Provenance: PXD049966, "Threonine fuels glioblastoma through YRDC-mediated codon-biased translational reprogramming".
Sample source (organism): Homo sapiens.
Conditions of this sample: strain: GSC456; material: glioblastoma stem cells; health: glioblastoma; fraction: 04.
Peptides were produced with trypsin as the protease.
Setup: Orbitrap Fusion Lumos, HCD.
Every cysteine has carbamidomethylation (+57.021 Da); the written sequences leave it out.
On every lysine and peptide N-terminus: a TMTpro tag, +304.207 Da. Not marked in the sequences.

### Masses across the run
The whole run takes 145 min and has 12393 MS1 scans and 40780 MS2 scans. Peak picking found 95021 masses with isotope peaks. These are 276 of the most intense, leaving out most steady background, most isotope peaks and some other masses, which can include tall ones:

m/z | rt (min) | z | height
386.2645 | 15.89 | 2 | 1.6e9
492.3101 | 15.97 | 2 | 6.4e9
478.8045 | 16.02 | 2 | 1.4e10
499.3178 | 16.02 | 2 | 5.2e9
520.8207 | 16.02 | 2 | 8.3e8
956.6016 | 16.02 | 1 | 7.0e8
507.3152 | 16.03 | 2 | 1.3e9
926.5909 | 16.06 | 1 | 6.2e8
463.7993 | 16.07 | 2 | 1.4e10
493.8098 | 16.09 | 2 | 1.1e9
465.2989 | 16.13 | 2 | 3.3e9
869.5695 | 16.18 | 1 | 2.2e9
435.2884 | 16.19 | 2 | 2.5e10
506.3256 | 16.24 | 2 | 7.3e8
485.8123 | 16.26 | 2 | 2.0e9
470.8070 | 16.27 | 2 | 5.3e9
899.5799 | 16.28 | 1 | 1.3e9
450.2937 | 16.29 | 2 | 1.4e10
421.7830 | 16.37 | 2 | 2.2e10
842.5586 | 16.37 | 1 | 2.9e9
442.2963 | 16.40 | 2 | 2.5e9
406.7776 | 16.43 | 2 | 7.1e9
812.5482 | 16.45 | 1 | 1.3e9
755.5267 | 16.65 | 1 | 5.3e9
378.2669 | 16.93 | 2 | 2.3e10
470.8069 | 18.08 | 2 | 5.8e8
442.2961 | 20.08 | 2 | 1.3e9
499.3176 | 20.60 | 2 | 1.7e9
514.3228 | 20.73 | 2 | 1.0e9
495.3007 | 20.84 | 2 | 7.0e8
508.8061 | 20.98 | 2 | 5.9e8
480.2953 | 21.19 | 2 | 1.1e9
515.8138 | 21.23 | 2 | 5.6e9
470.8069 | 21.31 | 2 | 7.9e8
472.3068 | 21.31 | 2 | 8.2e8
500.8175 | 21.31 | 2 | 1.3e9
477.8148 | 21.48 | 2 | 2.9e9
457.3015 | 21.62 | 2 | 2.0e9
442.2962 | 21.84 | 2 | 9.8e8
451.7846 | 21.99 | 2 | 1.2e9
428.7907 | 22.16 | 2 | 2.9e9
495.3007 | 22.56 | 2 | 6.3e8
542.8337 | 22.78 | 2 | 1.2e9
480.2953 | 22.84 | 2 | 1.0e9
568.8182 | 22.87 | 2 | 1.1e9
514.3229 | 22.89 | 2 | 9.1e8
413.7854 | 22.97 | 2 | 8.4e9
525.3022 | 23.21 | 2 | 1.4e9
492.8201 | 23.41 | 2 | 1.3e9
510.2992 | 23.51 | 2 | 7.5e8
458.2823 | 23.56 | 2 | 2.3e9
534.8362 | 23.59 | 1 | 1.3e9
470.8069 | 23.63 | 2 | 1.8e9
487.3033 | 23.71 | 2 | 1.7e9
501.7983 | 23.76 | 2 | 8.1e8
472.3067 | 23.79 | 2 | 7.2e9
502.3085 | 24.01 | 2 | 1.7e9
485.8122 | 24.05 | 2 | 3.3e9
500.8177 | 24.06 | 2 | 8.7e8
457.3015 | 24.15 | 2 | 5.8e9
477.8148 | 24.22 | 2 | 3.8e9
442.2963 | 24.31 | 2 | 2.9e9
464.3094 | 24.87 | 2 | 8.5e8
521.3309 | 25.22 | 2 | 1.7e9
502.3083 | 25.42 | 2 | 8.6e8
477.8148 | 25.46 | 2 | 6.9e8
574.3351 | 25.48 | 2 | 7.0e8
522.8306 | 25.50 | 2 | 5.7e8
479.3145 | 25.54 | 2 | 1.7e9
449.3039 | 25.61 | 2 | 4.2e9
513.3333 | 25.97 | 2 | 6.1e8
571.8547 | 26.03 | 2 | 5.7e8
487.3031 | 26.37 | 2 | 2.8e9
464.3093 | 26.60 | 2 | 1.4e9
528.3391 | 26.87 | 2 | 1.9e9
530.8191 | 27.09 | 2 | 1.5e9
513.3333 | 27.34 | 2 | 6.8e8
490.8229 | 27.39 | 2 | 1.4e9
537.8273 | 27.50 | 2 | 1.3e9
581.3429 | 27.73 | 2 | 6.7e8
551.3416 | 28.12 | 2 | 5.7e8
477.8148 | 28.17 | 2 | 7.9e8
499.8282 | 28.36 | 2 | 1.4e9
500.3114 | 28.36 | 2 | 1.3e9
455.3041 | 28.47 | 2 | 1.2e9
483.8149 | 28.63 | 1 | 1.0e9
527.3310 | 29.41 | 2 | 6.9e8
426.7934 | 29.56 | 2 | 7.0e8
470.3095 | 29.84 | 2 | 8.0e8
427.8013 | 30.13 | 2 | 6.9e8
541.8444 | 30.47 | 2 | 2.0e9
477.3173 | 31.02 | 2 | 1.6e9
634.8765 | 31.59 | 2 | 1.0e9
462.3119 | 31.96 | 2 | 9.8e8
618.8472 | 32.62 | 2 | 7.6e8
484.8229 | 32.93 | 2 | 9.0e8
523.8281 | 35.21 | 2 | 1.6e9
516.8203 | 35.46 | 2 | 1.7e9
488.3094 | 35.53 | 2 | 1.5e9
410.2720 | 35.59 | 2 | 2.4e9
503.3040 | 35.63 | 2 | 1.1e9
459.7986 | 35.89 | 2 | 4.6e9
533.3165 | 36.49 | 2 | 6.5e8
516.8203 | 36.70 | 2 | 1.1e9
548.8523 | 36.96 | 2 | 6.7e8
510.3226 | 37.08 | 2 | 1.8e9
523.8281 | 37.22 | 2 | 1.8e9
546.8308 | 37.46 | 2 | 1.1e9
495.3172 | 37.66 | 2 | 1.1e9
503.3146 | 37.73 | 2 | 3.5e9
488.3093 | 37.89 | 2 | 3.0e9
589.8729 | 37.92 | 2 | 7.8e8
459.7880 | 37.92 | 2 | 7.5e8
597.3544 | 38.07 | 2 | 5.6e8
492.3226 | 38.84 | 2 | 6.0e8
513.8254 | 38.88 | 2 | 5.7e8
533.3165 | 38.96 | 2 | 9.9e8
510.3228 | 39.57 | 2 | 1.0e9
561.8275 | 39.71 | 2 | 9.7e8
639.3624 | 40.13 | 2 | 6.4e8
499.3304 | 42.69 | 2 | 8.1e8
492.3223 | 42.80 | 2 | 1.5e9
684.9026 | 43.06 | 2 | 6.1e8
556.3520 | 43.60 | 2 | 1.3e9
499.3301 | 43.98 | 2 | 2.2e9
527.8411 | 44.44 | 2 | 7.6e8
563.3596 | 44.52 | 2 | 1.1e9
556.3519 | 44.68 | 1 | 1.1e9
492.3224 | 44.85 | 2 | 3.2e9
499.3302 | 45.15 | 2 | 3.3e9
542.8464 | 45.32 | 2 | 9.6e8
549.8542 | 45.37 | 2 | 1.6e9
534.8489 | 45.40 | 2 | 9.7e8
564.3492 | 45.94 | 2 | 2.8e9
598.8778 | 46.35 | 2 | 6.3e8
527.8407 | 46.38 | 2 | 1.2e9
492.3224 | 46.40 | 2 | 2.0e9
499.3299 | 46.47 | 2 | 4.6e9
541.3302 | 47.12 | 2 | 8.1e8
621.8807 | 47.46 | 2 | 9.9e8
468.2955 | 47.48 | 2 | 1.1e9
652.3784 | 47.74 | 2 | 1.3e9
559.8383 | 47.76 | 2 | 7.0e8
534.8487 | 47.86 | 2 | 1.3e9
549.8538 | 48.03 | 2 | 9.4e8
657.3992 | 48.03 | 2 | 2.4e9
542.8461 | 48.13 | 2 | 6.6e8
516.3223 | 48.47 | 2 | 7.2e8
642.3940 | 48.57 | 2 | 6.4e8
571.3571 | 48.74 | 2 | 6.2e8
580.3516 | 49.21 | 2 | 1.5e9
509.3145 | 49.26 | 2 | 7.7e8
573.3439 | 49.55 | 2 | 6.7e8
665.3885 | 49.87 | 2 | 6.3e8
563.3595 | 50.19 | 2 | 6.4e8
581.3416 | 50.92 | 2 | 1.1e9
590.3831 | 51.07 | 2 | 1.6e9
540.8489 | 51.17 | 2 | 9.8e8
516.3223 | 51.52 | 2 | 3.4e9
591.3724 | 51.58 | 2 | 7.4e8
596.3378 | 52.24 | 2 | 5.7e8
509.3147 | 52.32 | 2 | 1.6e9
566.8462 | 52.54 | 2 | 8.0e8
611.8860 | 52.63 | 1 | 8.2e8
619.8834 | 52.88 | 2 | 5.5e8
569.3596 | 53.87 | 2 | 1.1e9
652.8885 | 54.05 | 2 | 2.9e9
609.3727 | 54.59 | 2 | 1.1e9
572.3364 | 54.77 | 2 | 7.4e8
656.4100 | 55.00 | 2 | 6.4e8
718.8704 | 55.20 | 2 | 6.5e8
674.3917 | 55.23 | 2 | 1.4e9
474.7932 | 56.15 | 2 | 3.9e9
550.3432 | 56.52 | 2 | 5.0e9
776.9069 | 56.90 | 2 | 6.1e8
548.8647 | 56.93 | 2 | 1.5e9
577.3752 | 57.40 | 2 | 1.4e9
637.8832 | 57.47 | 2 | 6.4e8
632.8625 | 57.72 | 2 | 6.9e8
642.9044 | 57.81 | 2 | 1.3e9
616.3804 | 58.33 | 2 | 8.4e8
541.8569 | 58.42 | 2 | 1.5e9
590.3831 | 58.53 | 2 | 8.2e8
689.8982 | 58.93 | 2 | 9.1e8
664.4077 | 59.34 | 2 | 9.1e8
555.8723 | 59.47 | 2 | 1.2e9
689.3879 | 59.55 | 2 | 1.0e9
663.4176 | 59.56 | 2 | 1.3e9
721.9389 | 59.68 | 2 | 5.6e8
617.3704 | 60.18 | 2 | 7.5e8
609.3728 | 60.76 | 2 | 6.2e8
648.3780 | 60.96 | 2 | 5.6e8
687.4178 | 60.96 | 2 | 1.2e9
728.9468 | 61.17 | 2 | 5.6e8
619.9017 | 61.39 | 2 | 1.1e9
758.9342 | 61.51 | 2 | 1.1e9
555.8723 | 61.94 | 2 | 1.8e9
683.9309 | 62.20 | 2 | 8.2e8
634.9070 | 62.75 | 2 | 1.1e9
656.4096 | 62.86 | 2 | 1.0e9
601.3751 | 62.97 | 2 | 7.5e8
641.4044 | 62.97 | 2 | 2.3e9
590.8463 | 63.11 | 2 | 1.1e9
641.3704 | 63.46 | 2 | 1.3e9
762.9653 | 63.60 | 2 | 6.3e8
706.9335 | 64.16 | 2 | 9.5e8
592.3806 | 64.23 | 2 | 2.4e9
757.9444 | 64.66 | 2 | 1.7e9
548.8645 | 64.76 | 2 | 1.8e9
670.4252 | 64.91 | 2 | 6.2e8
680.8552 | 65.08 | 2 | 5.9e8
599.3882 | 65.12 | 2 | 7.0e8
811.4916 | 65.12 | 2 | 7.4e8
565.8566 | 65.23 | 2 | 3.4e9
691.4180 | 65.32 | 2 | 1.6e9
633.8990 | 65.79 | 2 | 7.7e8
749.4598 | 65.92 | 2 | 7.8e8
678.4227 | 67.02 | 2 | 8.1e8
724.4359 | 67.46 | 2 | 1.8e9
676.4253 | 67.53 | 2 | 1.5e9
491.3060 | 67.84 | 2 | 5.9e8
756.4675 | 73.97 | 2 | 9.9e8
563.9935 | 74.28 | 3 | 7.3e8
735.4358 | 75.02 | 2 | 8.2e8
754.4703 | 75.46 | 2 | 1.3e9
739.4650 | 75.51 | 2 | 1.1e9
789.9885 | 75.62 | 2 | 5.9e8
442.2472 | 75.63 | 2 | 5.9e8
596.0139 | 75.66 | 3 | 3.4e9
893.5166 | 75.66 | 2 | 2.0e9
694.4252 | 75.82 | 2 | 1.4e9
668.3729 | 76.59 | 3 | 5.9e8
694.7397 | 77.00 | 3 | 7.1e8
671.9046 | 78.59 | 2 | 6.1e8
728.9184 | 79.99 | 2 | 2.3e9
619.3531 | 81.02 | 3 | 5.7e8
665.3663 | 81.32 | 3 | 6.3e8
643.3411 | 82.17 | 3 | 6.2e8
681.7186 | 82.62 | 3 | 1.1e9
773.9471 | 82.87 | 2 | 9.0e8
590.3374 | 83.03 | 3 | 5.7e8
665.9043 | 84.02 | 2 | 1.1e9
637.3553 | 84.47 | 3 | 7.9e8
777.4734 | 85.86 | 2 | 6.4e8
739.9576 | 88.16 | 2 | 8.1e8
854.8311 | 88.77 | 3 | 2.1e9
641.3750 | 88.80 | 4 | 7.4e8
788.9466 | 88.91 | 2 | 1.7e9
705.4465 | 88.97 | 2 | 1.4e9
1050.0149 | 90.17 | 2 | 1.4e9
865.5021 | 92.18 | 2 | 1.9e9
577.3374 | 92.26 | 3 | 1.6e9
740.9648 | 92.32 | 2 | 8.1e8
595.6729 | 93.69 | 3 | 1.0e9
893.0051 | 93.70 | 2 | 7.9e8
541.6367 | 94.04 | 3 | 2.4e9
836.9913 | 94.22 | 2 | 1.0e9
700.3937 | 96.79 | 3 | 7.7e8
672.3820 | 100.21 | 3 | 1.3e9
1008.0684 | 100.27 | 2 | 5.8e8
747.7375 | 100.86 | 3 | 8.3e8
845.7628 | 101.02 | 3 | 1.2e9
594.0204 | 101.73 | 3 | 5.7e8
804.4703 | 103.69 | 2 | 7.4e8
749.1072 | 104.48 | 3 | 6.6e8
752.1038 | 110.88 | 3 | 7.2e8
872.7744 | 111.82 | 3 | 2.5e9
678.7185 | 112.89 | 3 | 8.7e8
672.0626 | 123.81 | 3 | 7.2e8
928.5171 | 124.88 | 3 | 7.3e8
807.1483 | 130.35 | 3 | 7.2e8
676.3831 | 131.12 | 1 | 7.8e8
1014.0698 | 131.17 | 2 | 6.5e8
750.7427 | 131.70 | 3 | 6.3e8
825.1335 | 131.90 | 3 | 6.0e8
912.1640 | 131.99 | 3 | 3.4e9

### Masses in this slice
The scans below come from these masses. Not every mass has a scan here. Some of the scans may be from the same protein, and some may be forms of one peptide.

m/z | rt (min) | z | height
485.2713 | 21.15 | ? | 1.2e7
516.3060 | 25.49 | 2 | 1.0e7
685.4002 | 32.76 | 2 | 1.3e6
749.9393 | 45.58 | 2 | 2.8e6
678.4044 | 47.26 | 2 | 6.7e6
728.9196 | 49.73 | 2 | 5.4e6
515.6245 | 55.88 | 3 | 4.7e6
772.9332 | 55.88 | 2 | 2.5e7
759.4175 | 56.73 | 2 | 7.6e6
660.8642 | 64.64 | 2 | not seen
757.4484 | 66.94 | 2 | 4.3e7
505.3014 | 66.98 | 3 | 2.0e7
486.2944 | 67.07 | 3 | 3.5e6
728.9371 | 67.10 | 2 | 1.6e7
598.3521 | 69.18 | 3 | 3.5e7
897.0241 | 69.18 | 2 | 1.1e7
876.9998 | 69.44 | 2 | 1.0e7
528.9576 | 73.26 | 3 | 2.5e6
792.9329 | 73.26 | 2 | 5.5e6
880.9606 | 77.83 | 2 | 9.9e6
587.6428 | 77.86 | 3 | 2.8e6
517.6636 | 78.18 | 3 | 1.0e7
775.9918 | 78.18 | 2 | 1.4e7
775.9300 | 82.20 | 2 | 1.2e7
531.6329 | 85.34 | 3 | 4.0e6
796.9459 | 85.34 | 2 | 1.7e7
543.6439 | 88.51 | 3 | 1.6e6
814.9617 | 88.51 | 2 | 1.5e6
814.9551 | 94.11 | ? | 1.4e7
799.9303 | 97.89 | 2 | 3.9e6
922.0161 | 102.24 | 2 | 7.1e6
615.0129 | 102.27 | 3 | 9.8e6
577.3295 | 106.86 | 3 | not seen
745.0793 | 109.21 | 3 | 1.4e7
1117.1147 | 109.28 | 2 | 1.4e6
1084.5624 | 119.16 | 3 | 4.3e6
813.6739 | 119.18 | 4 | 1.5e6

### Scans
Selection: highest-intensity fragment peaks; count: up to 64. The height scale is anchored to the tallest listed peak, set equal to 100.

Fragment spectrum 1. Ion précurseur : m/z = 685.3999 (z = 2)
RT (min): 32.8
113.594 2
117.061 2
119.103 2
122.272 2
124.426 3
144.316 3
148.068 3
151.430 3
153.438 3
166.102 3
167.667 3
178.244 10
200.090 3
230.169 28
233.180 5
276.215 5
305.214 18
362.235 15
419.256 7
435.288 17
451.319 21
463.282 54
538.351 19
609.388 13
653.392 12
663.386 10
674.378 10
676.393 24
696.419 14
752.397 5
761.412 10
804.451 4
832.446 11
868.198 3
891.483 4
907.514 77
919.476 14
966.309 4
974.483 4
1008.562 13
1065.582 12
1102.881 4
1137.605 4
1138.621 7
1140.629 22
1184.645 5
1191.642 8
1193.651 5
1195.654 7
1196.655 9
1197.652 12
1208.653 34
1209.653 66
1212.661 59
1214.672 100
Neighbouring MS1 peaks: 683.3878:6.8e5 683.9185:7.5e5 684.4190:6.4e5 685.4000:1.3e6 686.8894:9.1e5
Annotation: intact tag (305.214), b1 (362.235), a2 (435.288), y1 (451.319), b2 (463.282), y2 (538.351), y3 (609.388), b4 (674.378), parent-H2O^2 (676.393), y4 (696.419), b5 (761.412), a6 (804.451), b6 (832.446), a7 (891.483), y6 (907.514), b7 (919.476), y7 (1008.562)
Suggested sequence: GTPNSASK
How sure: firm
From: Ankyrin repeat domain-containing protein 11 (ANKRD11, Q6UB99)

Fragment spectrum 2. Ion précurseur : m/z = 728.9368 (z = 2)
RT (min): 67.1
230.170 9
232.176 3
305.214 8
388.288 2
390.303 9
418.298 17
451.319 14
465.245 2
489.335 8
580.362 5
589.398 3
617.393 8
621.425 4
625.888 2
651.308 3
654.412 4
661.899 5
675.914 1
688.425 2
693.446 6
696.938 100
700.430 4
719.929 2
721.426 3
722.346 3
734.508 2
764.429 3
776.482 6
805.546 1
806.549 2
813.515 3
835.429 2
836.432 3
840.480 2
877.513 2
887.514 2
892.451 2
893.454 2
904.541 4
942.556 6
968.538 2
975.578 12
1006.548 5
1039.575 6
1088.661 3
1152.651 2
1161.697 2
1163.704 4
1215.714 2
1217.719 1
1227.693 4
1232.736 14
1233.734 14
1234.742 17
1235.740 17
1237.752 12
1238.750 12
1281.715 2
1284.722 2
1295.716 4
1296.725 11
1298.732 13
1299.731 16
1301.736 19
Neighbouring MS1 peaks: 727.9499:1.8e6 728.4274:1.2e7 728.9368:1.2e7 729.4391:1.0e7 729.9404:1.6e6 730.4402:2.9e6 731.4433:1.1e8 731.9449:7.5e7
Annotation: intact tag (305.214), a1 (390.303), b1 (418.298), y1 (451.319), b2 (489.335), y2 (580.362), a3 (589.398), b3 (617.393), y3 (693.446), parent-CH4SO^2 (696.938), b4-CH4SO (700.430), parent-H2O^2 (719.929), b4 (764.429), y4-CH4SO (776.482), b5-CH4SO (813.515), y4 (840.480), b5 (877.513), y5-CH4SO (904.541), b6-CH4SO (942.556), y5 (968.538), y6-CH4SO (975.578), b6 (1006.548), y6 (1039.575)
Suggested sequence: IAQM[Oxidation]LEK
How sure: good
Alternative assignments: LAQM[Oxidation]IEK, speculative
These differ only by I and L, which have the same mass.
From: Casein kinase II subunit beta (CSNK2B, P67870) (or a close relative)

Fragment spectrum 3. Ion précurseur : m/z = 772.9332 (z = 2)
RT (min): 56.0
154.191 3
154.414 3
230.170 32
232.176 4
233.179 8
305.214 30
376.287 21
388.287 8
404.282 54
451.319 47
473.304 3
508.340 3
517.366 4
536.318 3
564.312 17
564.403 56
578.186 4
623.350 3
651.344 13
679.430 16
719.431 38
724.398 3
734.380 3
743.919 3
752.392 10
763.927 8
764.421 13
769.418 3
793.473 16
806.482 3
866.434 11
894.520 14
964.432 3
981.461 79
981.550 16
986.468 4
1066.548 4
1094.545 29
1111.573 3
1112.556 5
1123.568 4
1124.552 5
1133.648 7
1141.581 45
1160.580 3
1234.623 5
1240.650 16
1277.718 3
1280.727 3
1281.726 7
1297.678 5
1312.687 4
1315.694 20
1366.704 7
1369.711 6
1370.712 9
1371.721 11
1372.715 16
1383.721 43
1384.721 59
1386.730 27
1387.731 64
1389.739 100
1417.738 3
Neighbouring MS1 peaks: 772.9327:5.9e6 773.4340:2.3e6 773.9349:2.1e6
Annotation: intact tag (305.214), a1 (376.287), b1 (404.282), y1 (451.319), a2 (536.318), b2 (564.312), y2 (564.403), a3 (623.350), b3 (651.344), y3 (679.430), a4 (724.398), b4-H2O (734.380), b4 (752.392), parent-H2O^2 (763.927), parent-NH3^2 (764.421), y4 (793.473), b5 (866.434), y5 (894.520), b6-NH3 (964.432), b6 (981.461), y6 (981.550), a7 (1066.548), b7 (1094.545), y7-H2O (1123.568), y7-NH3 (1124.552), y7 (1141.581)
Suggested sequence: VCSTNDLK
How sure: firm
From: Poly [ADP-ribose] polymerase 1 (PARP1, P09874)

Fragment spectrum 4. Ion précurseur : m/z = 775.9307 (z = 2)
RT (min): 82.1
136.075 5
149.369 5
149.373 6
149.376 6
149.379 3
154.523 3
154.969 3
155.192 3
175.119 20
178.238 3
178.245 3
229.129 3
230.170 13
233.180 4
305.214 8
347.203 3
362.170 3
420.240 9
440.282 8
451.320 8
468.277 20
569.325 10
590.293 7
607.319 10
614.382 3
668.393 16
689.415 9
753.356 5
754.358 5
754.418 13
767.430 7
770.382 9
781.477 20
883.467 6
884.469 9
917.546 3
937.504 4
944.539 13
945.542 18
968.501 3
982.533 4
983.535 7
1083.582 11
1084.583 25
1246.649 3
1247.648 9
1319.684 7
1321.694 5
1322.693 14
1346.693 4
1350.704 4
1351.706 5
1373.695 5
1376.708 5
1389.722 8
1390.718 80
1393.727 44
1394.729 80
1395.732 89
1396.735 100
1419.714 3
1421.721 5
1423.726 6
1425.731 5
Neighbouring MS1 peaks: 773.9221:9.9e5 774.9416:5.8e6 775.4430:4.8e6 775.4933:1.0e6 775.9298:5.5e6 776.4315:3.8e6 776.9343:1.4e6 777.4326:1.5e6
Annotation: immonium Y (136.075), y1 (175.119), y2-NH3 (229.129), intact tag (305.214), y3 (347.203), PYT internal (362.170), a1 (440.282), b1 (468.277), b2 (569.325), y5-NH3 (590.293), y5 (607.319), b3 (668.393), y6-NH3 (753.356), y6 (770.382), b4 (781.477), y7 (883.467), b5 (944.539), y8 (982.533), y9 (1083.582)
Suggested sequence: YTVIYPYTAR
How sure: firm
From: SH3 and PX domain-containing protein 2B (SH3PXD2B, A1X283)

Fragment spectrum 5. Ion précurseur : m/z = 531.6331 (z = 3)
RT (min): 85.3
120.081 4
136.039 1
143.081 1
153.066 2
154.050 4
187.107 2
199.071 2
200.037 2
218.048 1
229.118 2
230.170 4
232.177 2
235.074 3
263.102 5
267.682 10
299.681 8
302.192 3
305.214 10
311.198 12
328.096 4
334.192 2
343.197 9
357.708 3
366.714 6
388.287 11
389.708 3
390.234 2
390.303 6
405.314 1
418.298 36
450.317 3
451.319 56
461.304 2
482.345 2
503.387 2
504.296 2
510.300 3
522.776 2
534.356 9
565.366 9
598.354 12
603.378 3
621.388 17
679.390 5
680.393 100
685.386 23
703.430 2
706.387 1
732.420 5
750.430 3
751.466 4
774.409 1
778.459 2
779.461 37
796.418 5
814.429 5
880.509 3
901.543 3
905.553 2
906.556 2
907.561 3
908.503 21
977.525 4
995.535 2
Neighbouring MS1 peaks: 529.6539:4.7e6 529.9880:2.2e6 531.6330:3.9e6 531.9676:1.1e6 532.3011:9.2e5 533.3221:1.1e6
Annotation: immonium F (120.081), VE internal (229.118), SM[Oxidation] internal (235.074), FD internal (263.102), y2-CH4SO^2 (267.682), y2^2 (299.681), intact tag (305.214), y3-CH4SO^2 (311.198), y3-H2O^2 (334.192), y3^2 (343.197), a1 (390.303), b1 (418.298), y1 (451.319), parent-CH4SO^3 (510.300), y2-CH4SO (534.356), b2 (565.366), y2 (598.354), y3-CH4SO (621.388), b3 (680.393), y3 (685.386), y4-CH4SO (750.430), a4 (751.466), b4 (779.461), y4-H2O (796.418), y4 (814.429), a5 (880.509), b5 (908.503), b6-H2O (977.525), b6 (995.535)
Suggested sequence: IFDVESM[Oxidation]K
How sure: firm
From: Poly [ADP-ribose] polymerase 1 (PARP1, P09874)

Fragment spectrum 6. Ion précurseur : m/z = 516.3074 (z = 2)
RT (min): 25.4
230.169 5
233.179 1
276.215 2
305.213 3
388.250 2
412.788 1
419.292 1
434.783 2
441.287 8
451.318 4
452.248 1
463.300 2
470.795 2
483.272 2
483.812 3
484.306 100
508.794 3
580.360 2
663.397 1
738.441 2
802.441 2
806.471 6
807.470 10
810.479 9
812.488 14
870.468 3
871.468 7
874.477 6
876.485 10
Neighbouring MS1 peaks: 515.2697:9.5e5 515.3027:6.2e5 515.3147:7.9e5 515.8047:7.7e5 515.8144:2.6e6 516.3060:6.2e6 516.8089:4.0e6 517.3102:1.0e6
Annotation: none made
Suggested sequence: unidentified

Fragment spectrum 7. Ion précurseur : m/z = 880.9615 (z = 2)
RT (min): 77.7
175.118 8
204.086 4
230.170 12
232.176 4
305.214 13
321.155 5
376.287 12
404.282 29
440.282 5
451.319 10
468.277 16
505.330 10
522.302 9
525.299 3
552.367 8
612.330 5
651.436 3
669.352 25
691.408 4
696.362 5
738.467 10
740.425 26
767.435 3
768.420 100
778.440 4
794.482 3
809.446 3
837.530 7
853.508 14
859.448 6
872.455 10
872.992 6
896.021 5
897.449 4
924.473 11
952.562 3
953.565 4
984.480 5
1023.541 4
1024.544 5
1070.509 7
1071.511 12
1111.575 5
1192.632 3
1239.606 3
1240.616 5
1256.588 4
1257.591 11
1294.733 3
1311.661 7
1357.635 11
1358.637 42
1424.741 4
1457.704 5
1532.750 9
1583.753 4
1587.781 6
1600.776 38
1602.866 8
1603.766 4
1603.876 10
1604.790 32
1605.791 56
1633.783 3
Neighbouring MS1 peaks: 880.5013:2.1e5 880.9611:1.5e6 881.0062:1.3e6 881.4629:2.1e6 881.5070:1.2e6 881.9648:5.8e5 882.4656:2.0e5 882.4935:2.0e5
Annotation: y1 (175.118), intact tag (305.214), y2-NH3 (321.155), a1 (376.287), b1 (404.282), b2 (505.330), y4 (522.302), b3 (691.408), b4 (778.440), y10 (1070.509), b9 (1239.606), y11 (1256.588), y12 (1357.635)
Suggested sequence: VTWSSGSTEAIYR
How sure: firm
From: SH3 and PX domain-containing protein 2B (SH3PXD2B, A1X283)

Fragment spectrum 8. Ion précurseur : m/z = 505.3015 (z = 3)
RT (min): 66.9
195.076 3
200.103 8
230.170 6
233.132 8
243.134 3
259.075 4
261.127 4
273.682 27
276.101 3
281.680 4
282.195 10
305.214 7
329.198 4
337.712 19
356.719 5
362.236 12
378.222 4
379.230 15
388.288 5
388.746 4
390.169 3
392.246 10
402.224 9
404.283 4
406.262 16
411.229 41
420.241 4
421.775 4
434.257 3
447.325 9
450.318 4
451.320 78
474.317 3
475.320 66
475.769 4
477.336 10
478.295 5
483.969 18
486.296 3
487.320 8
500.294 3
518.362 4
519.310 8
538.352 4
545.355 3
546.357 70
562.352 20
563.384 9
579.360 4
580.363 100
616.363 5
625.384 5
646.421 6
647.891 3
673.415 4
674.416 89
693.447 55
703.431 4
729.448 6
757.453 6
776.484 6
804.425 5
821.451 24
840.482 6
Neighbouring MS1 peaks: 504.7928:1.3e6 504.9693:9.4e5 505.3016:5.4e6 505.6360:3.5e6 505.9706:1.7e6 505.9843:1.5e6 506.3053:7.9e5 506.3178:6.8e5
Relative to scan 2, this peptide measures about 57.02 Da heavier. Shared peaks include scan 2's y1, y2, y3 and y4. Moved by the same mass: that scan's b1 to 475.320 (b2 here), b2 to 546.357 (b3 here), b3 to 674.416 (b4 here), b4 to 821.451 (b5 here).
Annotation: AQ internal (200.103), M[Oxidation]L-CO internal (233.132), LE internal (243.134), M[Oxidation]L internal (261.127), QM[Oxidation] internal (276.101), y2-H2O^2 (281.680), intact tag (305.214), b1 (362.236), M[Oxidation]LE internal (390.169), a2 (447.325), y1 (451.320), b2 (475.320), y5-H2O^2 (475.769), parent-CH4SO^3 (483.969), a3 (518.362), b3 (546.357), y2-H2O (562.352), y2 (580.363), a4 (646.421), b4 (674.416), y3 (693.447), parent^2 (757.453), y4-CH4SO (776.484), b5-NH3 (804.425), b5 (821.451), y4 (840.482)
Suggested sequence: GIAQM[Oxidation]LEK
How sure: firm
From: Casein kinase II subunit beta (CSNK2B, P67870)

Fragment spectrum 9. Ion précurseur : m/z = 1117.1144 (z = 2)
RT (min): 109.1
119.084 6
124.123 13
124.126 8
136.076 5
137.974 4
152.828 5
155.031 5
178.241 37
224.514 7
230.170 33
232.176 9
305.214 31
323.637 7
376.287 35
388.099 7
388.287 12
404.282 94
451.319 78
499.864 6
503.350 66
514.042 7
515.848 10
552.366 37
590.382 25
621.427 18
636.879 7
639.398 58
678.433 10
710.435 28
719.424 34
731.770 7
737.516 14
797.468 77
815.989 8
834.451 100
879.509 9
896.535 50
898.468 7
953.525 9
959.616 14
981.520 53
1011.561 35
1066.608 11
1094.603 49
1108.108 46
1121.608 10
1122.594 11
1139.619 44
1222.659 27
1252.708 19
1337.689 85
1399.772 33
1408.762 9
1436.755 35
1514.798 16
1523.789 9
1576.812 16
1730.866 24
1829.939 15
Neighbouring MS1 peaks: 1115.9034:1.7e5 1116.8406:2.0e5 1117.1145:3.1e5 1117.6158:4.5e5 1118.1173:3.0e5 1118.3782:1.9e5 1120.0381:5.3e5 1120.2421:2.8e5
Annotation: intact tag (305.214), a1 (376.287), b1 (404.282), y1 (451.319), b2 (503.350), y2 (552.366), b3 (590.382), y3 (639.398), y4 (710.435), b4 (719.424), y5 (797.468), b5 (834.451), y6-NH3 (879.509), y6 (896.535), a6 (953.525), b6 (981.520), y7 (1011.561), a7 (1066.608), b7 (1094.603), parent-H2O^2 (1108.108), y8-H2O (1121.608), y8-NH3 (1122.594), y8 (1139.619), b8 (1222.659), y9 (1252.708), b9 (1337.689), y10 (1399.772), a10 (1408.762), b10 (1436.755), y11 (1514.798), b11 (1523.789), b12-H2O (1576.812), y13 (1730.866), y14 (1829.939)
Suggested sequence: VVSEDFLQDVSASTK
How sure: firm
From: Poly [ADP-ribose] polymerase 1 (PARP1, P09874)

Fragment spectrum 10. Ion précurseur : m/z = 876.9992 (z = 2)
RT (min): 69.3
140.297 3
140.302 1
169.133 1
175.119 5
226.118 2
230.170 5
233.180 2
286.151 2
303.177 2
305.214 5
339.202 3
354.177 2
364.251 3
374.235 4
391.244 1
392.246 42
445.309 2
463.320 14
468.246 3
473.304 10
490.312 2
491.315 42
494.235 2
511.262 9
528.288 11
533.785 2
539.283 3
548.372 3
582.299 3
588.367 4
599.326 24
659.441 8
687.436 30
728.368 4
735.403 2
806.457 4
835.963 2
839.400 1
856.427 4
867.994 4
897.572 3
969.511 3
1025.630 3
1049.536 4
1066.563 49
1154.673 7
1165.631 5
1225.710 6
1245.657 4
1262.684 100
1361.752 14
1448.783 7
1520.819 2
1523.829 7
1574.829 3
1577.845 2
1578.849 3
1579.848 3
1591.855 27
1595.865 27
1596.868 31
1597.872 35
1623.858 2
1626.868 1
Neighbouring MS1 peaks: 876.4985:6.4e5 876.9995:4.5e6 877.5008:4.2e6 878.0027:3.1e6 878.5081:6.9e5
Annotation: y1 (175.119), PQ internal (226.118), y2-NH3 (286.151), y2 (303.177), intact tag (305.214), PLQ internal (339.202), PQQ internal (354.177), a1 (364.251), b1 (392.246), a2 (463.320), PLQE internal (468.246), b2-H2O (473.304), b2 (491.315), y4-NH3 (511.262), y4 (528.288), y9^2 (533.785), PLQEA internal (539.283), y5-NH3 (582.299), b3 (588.367), y5 (599.326), a4 (659.441), b4 (687.436), y6 (728.368), y7-NH3 (839.400), y7 (856.427), parent-H2O^2 (867.994), b6 (897.572), y8 (969.511), b7 (1025.630), y9-NH3 (1049.536), y9 (1066.563), b8 (1154.673), y10 (1165.631), b9 (1225.710), y11-NH3 (1245.657), y11 (1262.684), y12 (1361.752)
Suggested sequence: SVPVPLQEAPQQR
How sure: firm
From: SH3 and PX domain-containing protein 2B (SH3PXD2B, A1X283)

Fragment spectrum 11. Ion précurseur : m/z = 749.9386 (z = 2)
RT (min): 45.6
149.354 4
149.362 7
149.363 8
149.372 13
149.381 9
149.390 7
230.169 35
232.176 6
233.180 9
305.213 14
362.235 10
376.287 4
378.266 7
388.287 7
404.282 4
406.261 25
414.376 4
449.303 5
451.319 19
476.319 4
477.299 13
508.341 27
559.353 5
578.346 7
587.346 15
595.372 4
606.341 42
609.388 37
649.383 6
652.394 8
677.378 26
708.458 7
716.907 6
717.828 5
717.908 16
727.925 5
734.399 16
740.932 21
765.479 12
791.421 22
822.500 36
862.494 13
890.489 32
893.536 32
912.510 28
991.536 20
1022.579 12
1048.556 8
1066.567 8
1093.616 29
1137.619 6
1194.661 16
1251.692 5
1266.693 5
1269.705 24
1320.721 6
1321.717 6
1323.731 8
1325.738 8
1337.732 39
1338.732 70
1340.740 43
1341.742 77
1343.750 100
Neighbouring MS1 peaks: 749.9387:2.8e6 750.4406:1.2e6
Annotation: intact tag (305.213), a1 (378.266), b1 (406.261), a2 (449.303), y1 (451.319), b2 (477.299), y2 (508.341), a3 (578.346), b3 (606.341), y3 (609.388), a4 (649.383), b4 (677.378), y4 (708.458), b5 (734.399), parent-H2O^2 (740.932), y5 (765.479), b6 (791.421), y6 (822.500), a7 (862.494), b7 (890.489), y7 (893.536), b8 (991.536), y8 (1022.579), b9 (1048.556), y9 (1093.616)
Suggested sequence: TAEAGGVTGK
How sure: firm
From: Poly [ADP-ribose] polymerase 1 (PARP1, P09874)

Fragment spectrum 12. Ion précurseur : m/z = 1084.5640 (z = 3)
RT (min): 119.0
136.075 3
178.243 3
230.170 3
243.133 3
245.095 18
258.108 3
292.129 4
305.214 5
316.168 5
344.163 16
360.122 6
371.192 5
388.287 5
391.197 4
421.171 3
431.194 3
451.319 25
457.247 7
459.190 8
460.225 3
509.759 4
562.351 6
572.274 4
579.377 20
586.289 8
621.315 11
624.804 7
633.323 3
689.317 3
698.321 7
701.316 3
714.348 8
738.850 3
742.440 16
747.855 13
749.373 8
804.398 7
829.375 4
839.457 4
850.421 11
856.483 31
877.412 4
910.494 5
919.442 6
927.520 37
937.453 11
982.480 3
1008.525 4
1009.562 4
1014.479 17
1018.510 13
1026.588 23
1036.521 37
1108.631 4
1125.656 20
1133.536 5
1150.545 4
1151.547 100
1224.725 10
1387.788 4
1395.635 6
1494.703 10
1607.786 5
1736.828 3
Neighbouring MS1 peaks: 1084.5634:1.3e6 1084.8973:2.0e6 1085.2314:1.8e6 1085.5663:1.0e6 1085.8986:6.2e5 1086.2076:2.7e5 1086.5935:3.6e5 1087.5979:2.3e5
Annotation: immonium Y (136.075), LE internal (243.133), PM[Oxidation] internal (245.095), EQ internal (258.108), QY internal (292.129), intact tag (305.214), PM[Oxidation]V internal (344.163), DPM[Oxidation] internal (360.122), LEQ internal (371.192), QYV internal (391.197), EQY internal (421.171), y1 (451.319), PM[Oxidation]VL internal (457.247), VDPM[Oxidation] internal (459.190), y2-NH3 (562.351), y2 (579.377), PM[Oxidation]VLE internal (586.289), b4 (621.315), PM[Oxidation]VLEQ internal (714.348), y3 (742.440), b5 (749.373), y4-NH3 (839.457), b6 (850.421), y4 (856.483), y5-NH3 (910.494), b7-H2O (919.442), y5 (927.520), b7 (937.453), a8 (1008.525), y6-NH3 (1009.562), b8-H2O (1018.510), y6 (1026.588), b8 (1036.521), y7-NH3 (1108.631), y7 (1125.656), b9-H2O (1133.536), b9 (1151.547), y8 (1224.725), y9 (1387.788), b11 (1395.635), b12 (1494.703), b13 (1607.786), b14 (1736.828)
Suggested sequence: SGGDQTSVDPM[Oxidation]VLEQYVVVANYQK
How sure: firm
From: SH3 and PX domain-containing protein 2B (SH3PXD2B, A1X283)

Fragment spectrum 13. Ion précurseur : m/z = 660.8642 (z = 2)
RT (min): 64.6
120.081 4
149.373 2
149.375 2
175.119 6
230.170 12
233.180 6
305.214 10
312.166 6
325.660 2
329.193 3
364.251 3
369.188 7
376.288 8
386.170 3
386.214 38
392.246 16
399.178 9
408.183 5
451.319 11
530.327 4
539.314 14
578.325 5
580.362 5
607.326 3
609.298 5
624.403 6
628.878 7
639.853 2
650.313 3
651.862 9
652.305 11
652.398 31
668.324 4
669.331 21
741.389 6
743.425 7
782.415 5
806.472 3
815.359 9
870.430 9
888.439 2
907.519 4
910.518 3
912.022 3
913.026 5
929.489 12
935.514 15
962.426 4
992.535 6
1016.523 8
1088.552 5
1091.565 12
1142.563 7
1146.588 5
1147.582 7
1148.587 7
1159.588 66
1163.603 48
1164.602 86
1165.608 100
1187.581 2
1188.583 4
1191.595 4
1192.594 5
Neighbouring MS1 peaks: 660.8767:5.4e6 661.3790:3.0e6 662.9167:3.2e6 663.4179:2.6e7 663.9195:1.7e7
Annotation: immonium F (120.081), y1 (175.119), intact tag (305.214), y3-NH3 (312.166), y3 (329.193), a1 (364.251), y4-NH3 (369.188), y4 (386.214), b1 (392.246), b2 (539.314), a3 (624.403), parent-H2O^2 (651.862), y7-NH3 (652.305), b3 (652.398), y7 (669.331), y8 (782.415), b5 (806.472), a6 (907.519), y9 (929.489), b6 (935.514), b7 (992.535)
Suggested sequence: SFLPGEGPGR
How sure: firm
From: SH3 and PX domain-containing protein 2B (SH3PXD2B, A1X283)

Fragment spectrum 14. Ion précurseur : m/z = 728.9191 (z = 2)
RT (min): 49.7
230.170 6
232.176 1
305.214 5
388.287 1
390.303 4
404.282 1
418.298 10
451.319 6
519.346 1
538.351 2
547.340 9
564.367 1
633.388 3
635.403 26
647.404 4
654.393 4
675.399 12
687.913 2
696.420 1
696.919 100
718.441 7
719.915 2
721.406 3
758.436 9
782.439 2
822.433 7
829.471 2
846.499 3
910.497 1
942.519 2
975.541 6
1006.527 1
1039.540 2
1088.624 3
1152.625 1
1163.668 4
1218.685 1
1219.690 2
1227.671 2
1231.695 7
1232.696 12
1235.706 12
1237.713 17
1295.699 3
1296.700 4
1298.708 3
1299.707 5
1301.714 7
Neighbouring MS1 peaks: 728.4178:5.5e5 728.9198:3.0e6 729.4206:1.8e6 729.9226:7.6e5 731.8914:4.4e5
Annotation: intact tag (305.214), a1 (390.303), b1 (418.298), y1 (451.319), a2 (519.346), y2 (538.351), b2 (547.340), y3 (635.403), a3 (647.404), b3 (675.399), parent-CH4SO^2 (696.919), y4-CH4SO (718.441), parent-H2O^2 (719.915), b4-CH4SO (758.436), y4 (782.439), b4 (822.433), y5-CH4SO (846.499), y5 (910.497), b6-CH4SO (942.519), y6-CH4SO (975.541), b6 (1006.527), y6 (1039.540)
Suggested sequence: LEQM[Oxidation]PSK
How sure: firm
From: Poly [ADP-ribose] polymerase 1 (PARP1, P09874)

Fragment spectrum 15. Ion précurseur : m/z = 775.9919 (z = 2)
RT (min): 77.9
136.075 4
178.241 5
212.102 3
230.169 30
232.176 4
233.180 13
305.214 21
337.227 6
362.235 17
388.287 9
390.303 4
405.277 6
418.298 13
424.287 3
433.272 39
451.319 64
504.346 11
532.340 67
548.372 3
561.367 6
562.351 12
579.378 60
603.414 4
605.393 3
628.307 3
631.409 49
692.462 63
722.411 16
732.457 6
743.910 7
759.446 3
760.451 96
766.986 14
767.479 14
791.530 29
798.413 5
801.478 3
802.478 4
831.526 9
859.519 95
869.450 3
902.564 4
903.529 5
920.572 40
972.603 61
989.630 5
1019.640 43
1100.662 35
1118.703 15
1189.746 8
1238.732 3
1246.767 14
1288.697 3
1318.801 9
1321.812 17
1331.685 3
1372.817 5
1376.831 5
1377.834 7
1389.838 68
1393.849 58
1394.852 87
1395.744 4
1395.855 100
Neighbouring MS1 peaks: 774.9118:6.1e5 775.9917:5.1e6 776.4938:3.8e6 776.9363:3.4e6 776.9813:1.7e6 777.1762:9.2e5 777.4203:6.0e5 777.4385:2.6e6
Annotation: intact tag (305.214), b1 (362.235), a2 (405.277), b2 (433.272), y1 (451.319), a3 (504.346), b3 (532.340), y2-H2O (561.367), y2-NH3 (562.351), y2 (579.378), a4 (603.414), b4 (631.409), y3 (692.462), a5 (732.457), b5 (760.451), parent-H2O^2 (766.986), parent-NH3^2 (767.479), y4 (791.530), a6 (831.526), b6 (859.519), y5-H2O (902.564), y5 (920.572), b7 (972.603), y6 (1019.640), b8 (1100.662), y7 (1118.703), y8 (1189.746)
Suggested sequence: GAVVEVIQK
How sure: firm
From: SH3 and PX domain-containing protein 2B (SH3PXD2B, A1X283)

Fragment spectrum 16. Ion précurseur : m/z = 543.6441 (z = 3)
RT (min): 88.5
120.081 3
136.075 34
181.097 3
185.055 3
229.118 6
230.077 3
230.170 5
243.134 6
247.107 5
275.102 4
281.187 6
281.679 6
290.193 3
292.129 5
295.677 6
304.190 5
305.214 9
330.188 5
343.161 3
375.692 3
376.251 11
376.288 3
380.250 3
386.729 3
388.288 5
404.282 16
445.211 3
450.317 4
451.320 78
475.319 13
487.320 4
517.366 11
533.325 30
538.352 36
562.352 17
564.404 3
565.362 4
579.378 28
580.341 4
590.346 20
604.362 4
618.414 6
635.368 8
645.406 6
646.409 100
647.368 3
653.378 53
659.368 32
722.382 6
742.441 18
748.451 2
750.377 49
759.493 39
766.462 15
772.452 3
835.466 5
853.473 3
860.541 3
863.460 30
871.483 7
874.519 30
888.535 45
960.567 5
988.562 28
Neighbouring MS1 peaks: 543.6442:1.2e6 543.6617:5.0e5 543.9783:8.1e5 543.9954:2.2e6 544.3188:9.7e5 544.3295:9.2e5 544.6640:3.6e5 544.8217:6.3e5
Annotation: intact tag (305.214), b1 (376.251), y1 (451.320), b2 (475.319), y2 (538.352), a3 (562.352), b3 (590.346), y3-H2O (635.368), y3 (653.378), a4 (722.382), y4-H2O (748.451), b4 (750.377), y4 (766.462), a5 (835.466), b5 (863.460)
Suggested sequence: AVDCLLDSK
How sure: firm
From: Translocation protein SEC62 (SEC62, Q99442)

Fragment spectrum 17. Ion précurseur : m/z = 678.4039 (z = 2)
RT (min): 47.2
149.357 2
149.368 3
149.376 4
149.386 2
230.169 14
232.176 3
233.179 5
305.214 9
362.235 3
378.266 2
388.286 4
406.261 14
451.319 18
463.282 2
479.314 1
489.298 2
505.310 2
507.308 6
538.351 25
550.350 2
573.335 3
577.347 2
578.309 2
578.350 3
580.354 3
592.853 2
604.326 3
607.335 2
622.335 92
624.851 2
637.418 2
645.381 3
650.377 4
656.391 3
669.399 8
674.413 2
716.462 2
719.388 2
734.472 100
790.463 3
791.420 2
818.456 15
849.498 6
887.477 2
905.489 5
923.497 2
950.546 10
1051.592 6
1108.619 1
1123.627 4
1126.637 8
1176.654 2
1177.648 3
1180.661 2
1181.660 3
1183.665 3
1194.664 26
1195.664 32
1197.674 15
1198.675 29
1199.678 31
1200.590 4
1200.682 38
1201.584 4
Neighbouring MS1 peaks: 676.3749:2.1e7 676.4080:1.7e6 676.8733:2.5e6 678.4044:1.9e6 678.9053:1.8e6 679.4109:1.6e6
Annotation: intact tag (305.214), a1 (378.266), b1 (406.261), y1 (451.319), a2 (479.314), b2-H2O (489.298), b2 (507.308), y2 (538.351), b3-H2O (604.326), b3 (622.335), y3 (637.418), parent-H2O^2 (669.399), y4-H2O (716.462), b4 (719.388), y4 (734.472), a5 (790.463), b5 (818.456), y5 (849.498), b6-H2O (887.477), b6 (905.489), y6 (950.546)
Suggested sequence: TTDPVSK
How sure: firm
From: SH3 and PX domain-containing protein 2B (SH3PXD2B, A1X283)

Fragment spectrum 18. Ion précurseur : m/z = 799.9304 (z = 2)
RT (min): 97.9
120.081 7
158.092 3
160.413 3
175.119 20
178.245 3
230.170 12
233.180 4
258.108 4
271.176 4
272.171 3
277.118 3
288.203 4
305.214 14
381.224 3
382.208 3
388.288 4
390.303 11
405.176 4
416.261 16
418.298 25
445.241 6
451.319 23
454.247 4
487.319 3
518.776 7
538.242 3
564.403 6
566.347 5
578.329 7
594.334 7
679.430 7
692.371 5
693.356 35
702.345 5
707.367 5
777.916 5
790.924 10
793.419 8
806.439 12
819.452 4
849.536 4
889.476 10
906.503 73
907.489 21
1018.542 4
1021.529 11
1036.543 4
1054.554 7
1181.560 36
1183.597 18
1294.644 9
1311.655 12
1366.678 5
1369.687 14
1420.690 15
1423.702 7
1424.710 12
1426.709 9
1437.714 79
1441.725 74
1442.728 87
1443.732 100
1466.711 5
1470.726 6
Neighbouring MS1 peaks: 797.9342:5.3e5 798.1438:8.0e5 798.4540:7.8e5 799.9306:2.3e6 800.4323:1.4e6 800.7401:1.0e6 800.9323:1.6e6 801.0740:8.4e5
Annotation: immonium F (120.081), y1-NH3 (158.092), y1 (175.119), EQ internal (258.108), y2-NH3 (271.176), FE internal (277.118), y2 (288.203), intact tag (305.214), a1 (390.303), FEQ internal (405.176), y3 (416.261), b1 (418.298), y7-NH3^2 (445.241), b2 (578.329), y5 (692.371), b3 (693.356), parent-H2O^2 (790.924), y6 (793.419), b4 (806.439), b5-H2O (889.476), y7 (906.503), b5 (907.489), y8 (1021.529), b6-H2O (1036.543), b6 (1054.554), y9 (1181.560), b7 (1183.597), b8 (1311.655)
Suggested sequence: LCDLTFEQIR
How sure: firm
From: Glycerophosphodiester phosphodiesterase 1 (GDE1, Q9NZC3)

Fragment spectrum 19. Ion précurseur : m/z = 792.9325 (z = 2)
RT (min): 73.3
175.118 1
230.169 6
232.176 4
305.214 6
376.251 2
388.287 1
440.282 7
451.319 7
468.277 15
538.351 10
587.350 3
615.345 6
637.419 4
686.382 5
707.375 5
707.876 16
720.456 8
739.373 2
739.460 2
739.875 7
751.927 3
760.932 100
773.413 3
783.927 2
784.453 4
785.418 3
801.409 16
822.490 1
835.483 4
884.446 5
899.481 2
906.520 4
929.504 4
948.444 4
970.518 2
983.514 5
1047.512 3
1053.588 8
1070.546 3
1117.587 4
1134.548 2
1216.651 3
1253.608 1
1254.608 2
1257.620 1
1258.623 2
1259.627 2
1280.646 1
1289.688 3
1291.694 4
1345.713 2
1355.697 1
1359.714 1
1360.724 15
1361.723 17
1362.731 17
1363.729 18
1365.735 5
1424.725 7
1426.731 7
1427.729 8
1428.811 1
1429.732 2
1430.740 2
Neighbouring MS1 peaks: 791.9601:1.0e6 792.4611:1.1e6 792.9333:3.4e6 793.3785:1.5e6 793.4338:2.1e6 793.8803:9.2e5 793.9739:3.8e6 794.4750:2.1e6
Annotation: intact tag (305.214), a1 (440.282), y1 (451.319), b1 (468.277), y2 (538.351), a2 (587.350), b2 (615.345), y3 (637.419), b3 (686.382), y4-CH4SO (720.456), parent-CH4SO^2 (760.932), a4 (773.413), parent-H2O^2 (783.927), y4 (784.453), b4 (801.409), y5-CH4SO (835.483), b5-CH4SO (884.446), y5 (899.481), y6-CH4SO (906.520), b5 (948.444), y6 (970.518), b6-CH4SO (983.514), b6 (1047.512), y7-CH4SO (1053.588), b7-CH4SO (1070.546), y7 (1117.587), b7 (1134.548)
Suggested sequence: YFADM[Oxidation]VSK
How sure: firm
From: Poly [ADP-ribose] polymerase 1 (PARP1, P09874)

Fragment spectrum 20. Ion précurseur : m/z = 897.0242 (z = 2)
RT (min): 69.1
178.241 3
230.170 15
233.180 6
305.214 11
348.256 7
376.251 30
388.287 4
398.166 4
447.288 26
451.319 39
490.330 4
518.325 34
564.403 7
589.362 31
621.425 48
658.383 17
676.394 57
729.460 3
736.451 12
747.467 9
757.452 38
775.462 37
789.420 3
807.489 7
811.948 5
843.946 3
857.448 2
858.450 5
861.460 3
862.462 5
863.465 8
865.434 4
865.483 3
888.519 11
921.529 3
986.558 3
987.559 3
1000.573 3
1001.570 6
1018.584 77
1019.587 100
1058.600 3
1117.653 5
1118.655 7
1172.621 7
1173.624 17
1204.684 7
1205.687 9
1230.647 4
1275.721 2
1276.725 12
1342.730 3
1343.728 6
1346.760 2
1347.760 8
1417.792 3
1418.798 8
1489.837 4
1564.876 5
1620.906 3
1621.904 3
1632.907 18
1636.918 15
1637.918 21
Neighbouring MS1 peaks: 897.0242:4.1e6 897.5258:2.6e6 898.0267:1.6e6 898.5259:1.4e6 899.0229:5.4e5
Annotation: intact tag (305.214), a1 (348.256), b1 (376.251), PNAD internal (398.166), b2 (447.288), y1 (451.319), a3 (490.330), b3 (518.325), y2 (564.403), b4 (589.362), y3 (621.425), b5-H2O (658.383), b5 (676.394), y4 (736.451), a6 (747.467), b6-H2O (757.452), b6 (775.462), y5 (807.489), y6 (921.529), b8 (986.558), b8 iso1 (987.559), y7-H2O (1000.573), y7 (1018.584), y8 (1117.653), b10 (1172.621), y9 (1204.684), y9 iso1 (1205.687), y10 (1275.721), b12 (1342.730), y11 (1346.760), y12 (1417.792)
Suggested sequence: AAAASVPNADGLK
How sure: firm
From: SH3 and PX domain-containing protein 2B (SH3PXD2B, A1X283)

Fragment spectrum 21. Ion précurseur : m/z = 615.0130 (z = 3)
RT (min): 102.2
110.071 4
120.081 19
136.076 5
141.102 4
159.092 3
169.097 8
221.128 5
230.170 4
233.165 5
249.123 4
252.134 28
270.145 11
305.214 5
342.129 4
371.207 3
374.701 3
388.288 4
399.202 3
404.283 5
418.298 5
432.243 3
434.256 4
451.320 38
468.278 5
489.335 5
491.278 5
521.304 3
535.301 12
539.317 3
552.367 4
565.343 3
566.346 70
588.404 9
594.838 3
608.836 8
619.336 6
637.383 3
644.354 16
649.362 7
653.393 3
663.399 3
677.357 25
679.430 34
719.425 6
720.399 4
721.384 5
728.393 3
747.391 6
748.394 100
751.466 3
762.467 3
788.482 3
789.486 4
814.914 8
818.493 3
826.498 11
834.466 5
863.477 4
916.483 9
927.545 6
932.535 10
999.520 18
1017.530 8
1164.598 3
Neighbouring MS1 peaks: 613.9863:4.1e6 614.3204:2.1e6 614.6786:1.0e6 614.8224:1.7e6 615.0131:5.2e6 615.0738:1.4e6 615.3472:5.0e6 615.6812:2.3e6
Annotation: immonium F (120.081), AP-CO internal (141.102), immonium W (159.092), AP internal (169.097), TF-CO internal (221.128), TF internal (249.123), PAT-H2O internal (252.134), PAT internal (270.145), intact tag (305.214), b1 (434.256), y1 (451.320), b2 (491.278), y7-H2O^2 (539.317), y2 (566.346), a3 (649.362), b3 (677.357), y3 (679.430), a4 (720.399), b4 (748.394), y4 (826.498), b6 (916.483), y5 (927.545), b7-H2O (999.520), b7 (1017.530), b8 (1164.598)
Suggested sequence: EGWAPATFIDK
How sure: firm
From: SH3 and PX domain-containing protein 2B (SH3PXD2B, A1X283)

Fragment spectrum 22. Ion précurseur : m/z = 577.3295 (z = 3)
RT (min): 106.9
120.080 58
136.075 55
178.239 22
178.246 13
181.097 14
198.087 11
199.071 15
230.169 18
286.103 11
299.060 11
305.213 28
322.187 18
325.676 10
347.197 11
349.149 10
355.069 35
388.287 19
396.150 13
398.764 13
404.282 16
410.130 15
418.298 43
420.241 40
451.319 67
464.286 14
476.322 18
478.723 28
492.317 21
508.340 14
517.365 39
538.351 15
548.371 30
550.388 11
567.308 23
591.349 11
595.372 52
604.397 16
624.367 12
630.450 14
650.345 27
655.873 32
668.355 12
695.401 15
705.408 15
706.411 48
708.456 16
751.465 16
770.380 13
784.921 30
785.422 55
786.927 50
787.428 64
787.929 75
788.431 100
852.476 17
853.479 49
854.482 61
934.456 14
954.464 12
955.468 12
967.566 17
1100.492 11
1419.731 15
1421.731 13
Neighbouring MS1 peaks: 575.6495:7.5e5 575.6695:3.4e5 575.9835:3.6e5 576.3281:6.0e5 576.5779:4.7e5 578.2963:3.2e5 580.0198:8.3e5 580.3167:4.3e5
Annotation: none made
Suggested sequence: no peptide assigned

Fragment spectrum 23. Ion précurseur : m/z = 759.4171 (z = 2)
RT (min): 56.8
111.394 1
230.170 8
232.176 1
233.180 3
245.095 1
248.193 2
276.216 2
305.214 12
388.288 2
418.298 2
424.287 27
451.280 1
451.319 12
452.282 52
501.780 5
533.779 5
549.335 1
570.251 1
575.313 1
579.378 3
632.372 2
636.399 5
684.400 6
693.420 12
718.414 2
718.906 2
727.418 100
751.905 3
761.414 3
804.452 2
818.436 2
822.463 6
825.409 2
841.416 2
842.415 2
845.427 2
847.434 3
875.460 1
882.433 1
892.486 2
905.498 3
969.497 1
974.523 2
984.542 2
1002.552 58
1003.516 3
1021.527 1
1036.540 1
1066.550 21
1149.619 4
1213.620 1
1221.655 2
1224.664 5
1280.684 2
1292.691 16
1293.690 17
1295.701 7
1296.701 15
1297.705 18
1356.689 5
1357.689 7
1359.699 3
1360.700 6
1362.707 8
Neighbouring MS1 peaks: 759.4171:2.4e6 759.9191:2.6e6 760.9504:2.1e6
Annotation: intact tag (305.214), a1 (424.287), y1 (451.319), b1 (452.282), y7-CH4SO^2 (501.780), y7^2 (533.779), b2 (549.335), y2 (579.378), b3-CH4SO (632.372), y3 (636.399), y4 (693.420), parent-CH4SO^2 (727.418), b4-CH4SO (761.414), y5-H2O (804.452), b5-CH4SO (818.436), y5 (822.463), b4 (825.409), b6-CH4SO (875.460), b5 (882.433), y6-CH4SO (905.498), y6 (969.497), y7-CH4SO (1002.552), b7-CH4SO (1003.516), y7 (1066.550)
Suggested sequence: FPM[Oxidation]EGGQK
How sure: firm
From: SH3 and PX domain-containing protein 2B (SH3PXD2B, A1X283)

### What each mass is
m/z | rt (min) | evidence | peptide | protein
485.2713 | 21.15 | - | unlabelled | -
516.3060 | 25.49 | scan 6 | unlabelled | -
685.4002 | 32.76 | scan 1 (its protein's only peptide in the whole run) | GTPNSASK | ANKRD11 (rests on one peptide)
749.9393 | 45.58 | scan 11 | TAEAGGVTGK | PARP1
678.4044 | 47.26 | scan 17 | TTDPVSK | SH3PXD2B
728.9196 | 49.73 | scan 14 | LEQM[Oxidation]PSK | PARP1
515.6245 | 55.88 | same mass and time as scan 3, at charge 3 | VCSTNDLK | PARP1
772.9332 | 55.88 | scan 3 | VCSTNDLK | PARP1
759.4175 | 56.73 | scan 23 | FPM[Oxidation]EGGQK | SH3PXD2B
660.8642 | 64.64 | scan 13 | SFLPGEGPGR | SH3PXD2B
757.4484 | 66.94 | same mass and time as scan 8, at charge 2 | GIAQM[Oxidation]LEK | CSNK2B
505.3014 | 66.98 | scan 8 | GIAQM[Oxidation]LEK | CSNK2B
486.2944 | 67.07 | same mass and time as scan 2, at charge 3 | IAQM[Oxidation]LEK | CSNK2B (or a close relative)
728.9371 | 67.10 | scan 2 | IAQM[Oxidation]LEK | CSNK2B (or a close relative)
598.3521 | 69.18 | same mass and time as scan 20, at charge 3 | AAAASVPNADGLK | SH3PXD2B
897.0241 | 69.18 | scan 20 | AAAASVPNADGLK | SH3PXD2B
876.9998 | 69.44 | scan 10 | SVPVPLQEAPQQR | SH3PXD2B
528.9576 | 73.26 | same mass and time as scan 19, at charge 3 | YFADM[Oxidation]VSK | PARP1
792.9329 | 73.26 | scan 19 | YFADM[Oxidation]VSK | PARP1
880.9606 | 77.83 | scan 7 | VTWSSGSTEAIYR | SH3PXD2B
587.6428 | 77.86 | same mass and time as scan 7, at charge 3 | VTWSSGSTEAIYR | SH3PXD2B
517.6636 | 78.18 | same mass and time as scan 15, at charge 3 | GAVVEVIQK | SH3PXD2B
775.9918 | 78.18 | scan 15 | GAVVEVIQK | SH3PXD2B
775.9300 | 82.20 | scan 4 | YTVIYPYTAR | SH3PXD2B
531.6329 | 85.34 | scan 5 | IFDVESM[Oxidation]K | PARP1
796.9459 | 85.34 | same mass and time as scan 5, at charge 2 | IFDVESM[Oxidation]K | PARP1
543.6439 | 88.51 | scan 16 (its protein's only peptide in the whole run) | AVDCLLDSK | SEC62 (rests on one peptide)
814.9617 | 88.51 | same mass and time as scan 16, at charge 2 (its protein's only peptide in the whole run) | AVDCLLDSK | SEC62 (rests on one peptide)
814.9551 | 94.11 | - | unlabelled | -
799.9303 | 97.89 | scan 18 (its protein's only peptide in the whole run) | LCDLTFEQIR | GDE1 (rests on one peptide)
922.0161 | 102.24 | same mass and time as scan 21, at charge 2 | EGWAPATFIDK | SH3PXD2B
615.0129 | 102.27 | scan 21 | EGWAPATFIDK | SH3PXD2B
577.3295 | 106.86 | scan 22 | unlabelled | -
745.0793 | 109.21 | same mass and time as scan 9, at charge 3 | VVSEDFLQDVSASTK | PARP1
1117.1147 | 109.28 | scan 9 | VVSEDFLQDVSASTK | PARP1
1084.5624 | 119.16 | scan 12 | SGGDQTSVDPM[Oxidation]VLEQYVVVANYQK | SH3PXD2B
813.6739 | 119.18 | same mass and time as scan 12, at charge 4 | SGGDQTSVDPM[Oxidation]VLEQYVVVANYQK | SH3PXD2B

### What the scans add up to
- Scans 2 and 8: 2 peptides of Casein kinase II subunit beta (CSNK2B, P67870). These scans cover residues 93-100 of its 215 residues. 1 of the peptides could also come from a close relative.
- Scans 3, 5, 9, 11, 14 and 19: 6 peptides of Poly [ADP-ribose] polymerase 1 (PARP1, P09874). These scans cover residues 88-97, 255-262, 453-467, 601-607, 676-683 and 896-903 of its 1014 residues.
- Scans 4, 7, 10, 12, 13, 15, 17, 20, 21 and 23: 10 peptides of SH3 and PX domain-containing protein 2B (SH3PXD2B, A1X283). These scans cover residues 31-43, 59-66, 142-165, 226-235, 245-253, 414-424, 699-708, 735-754 and 839-851 of its 911 residues.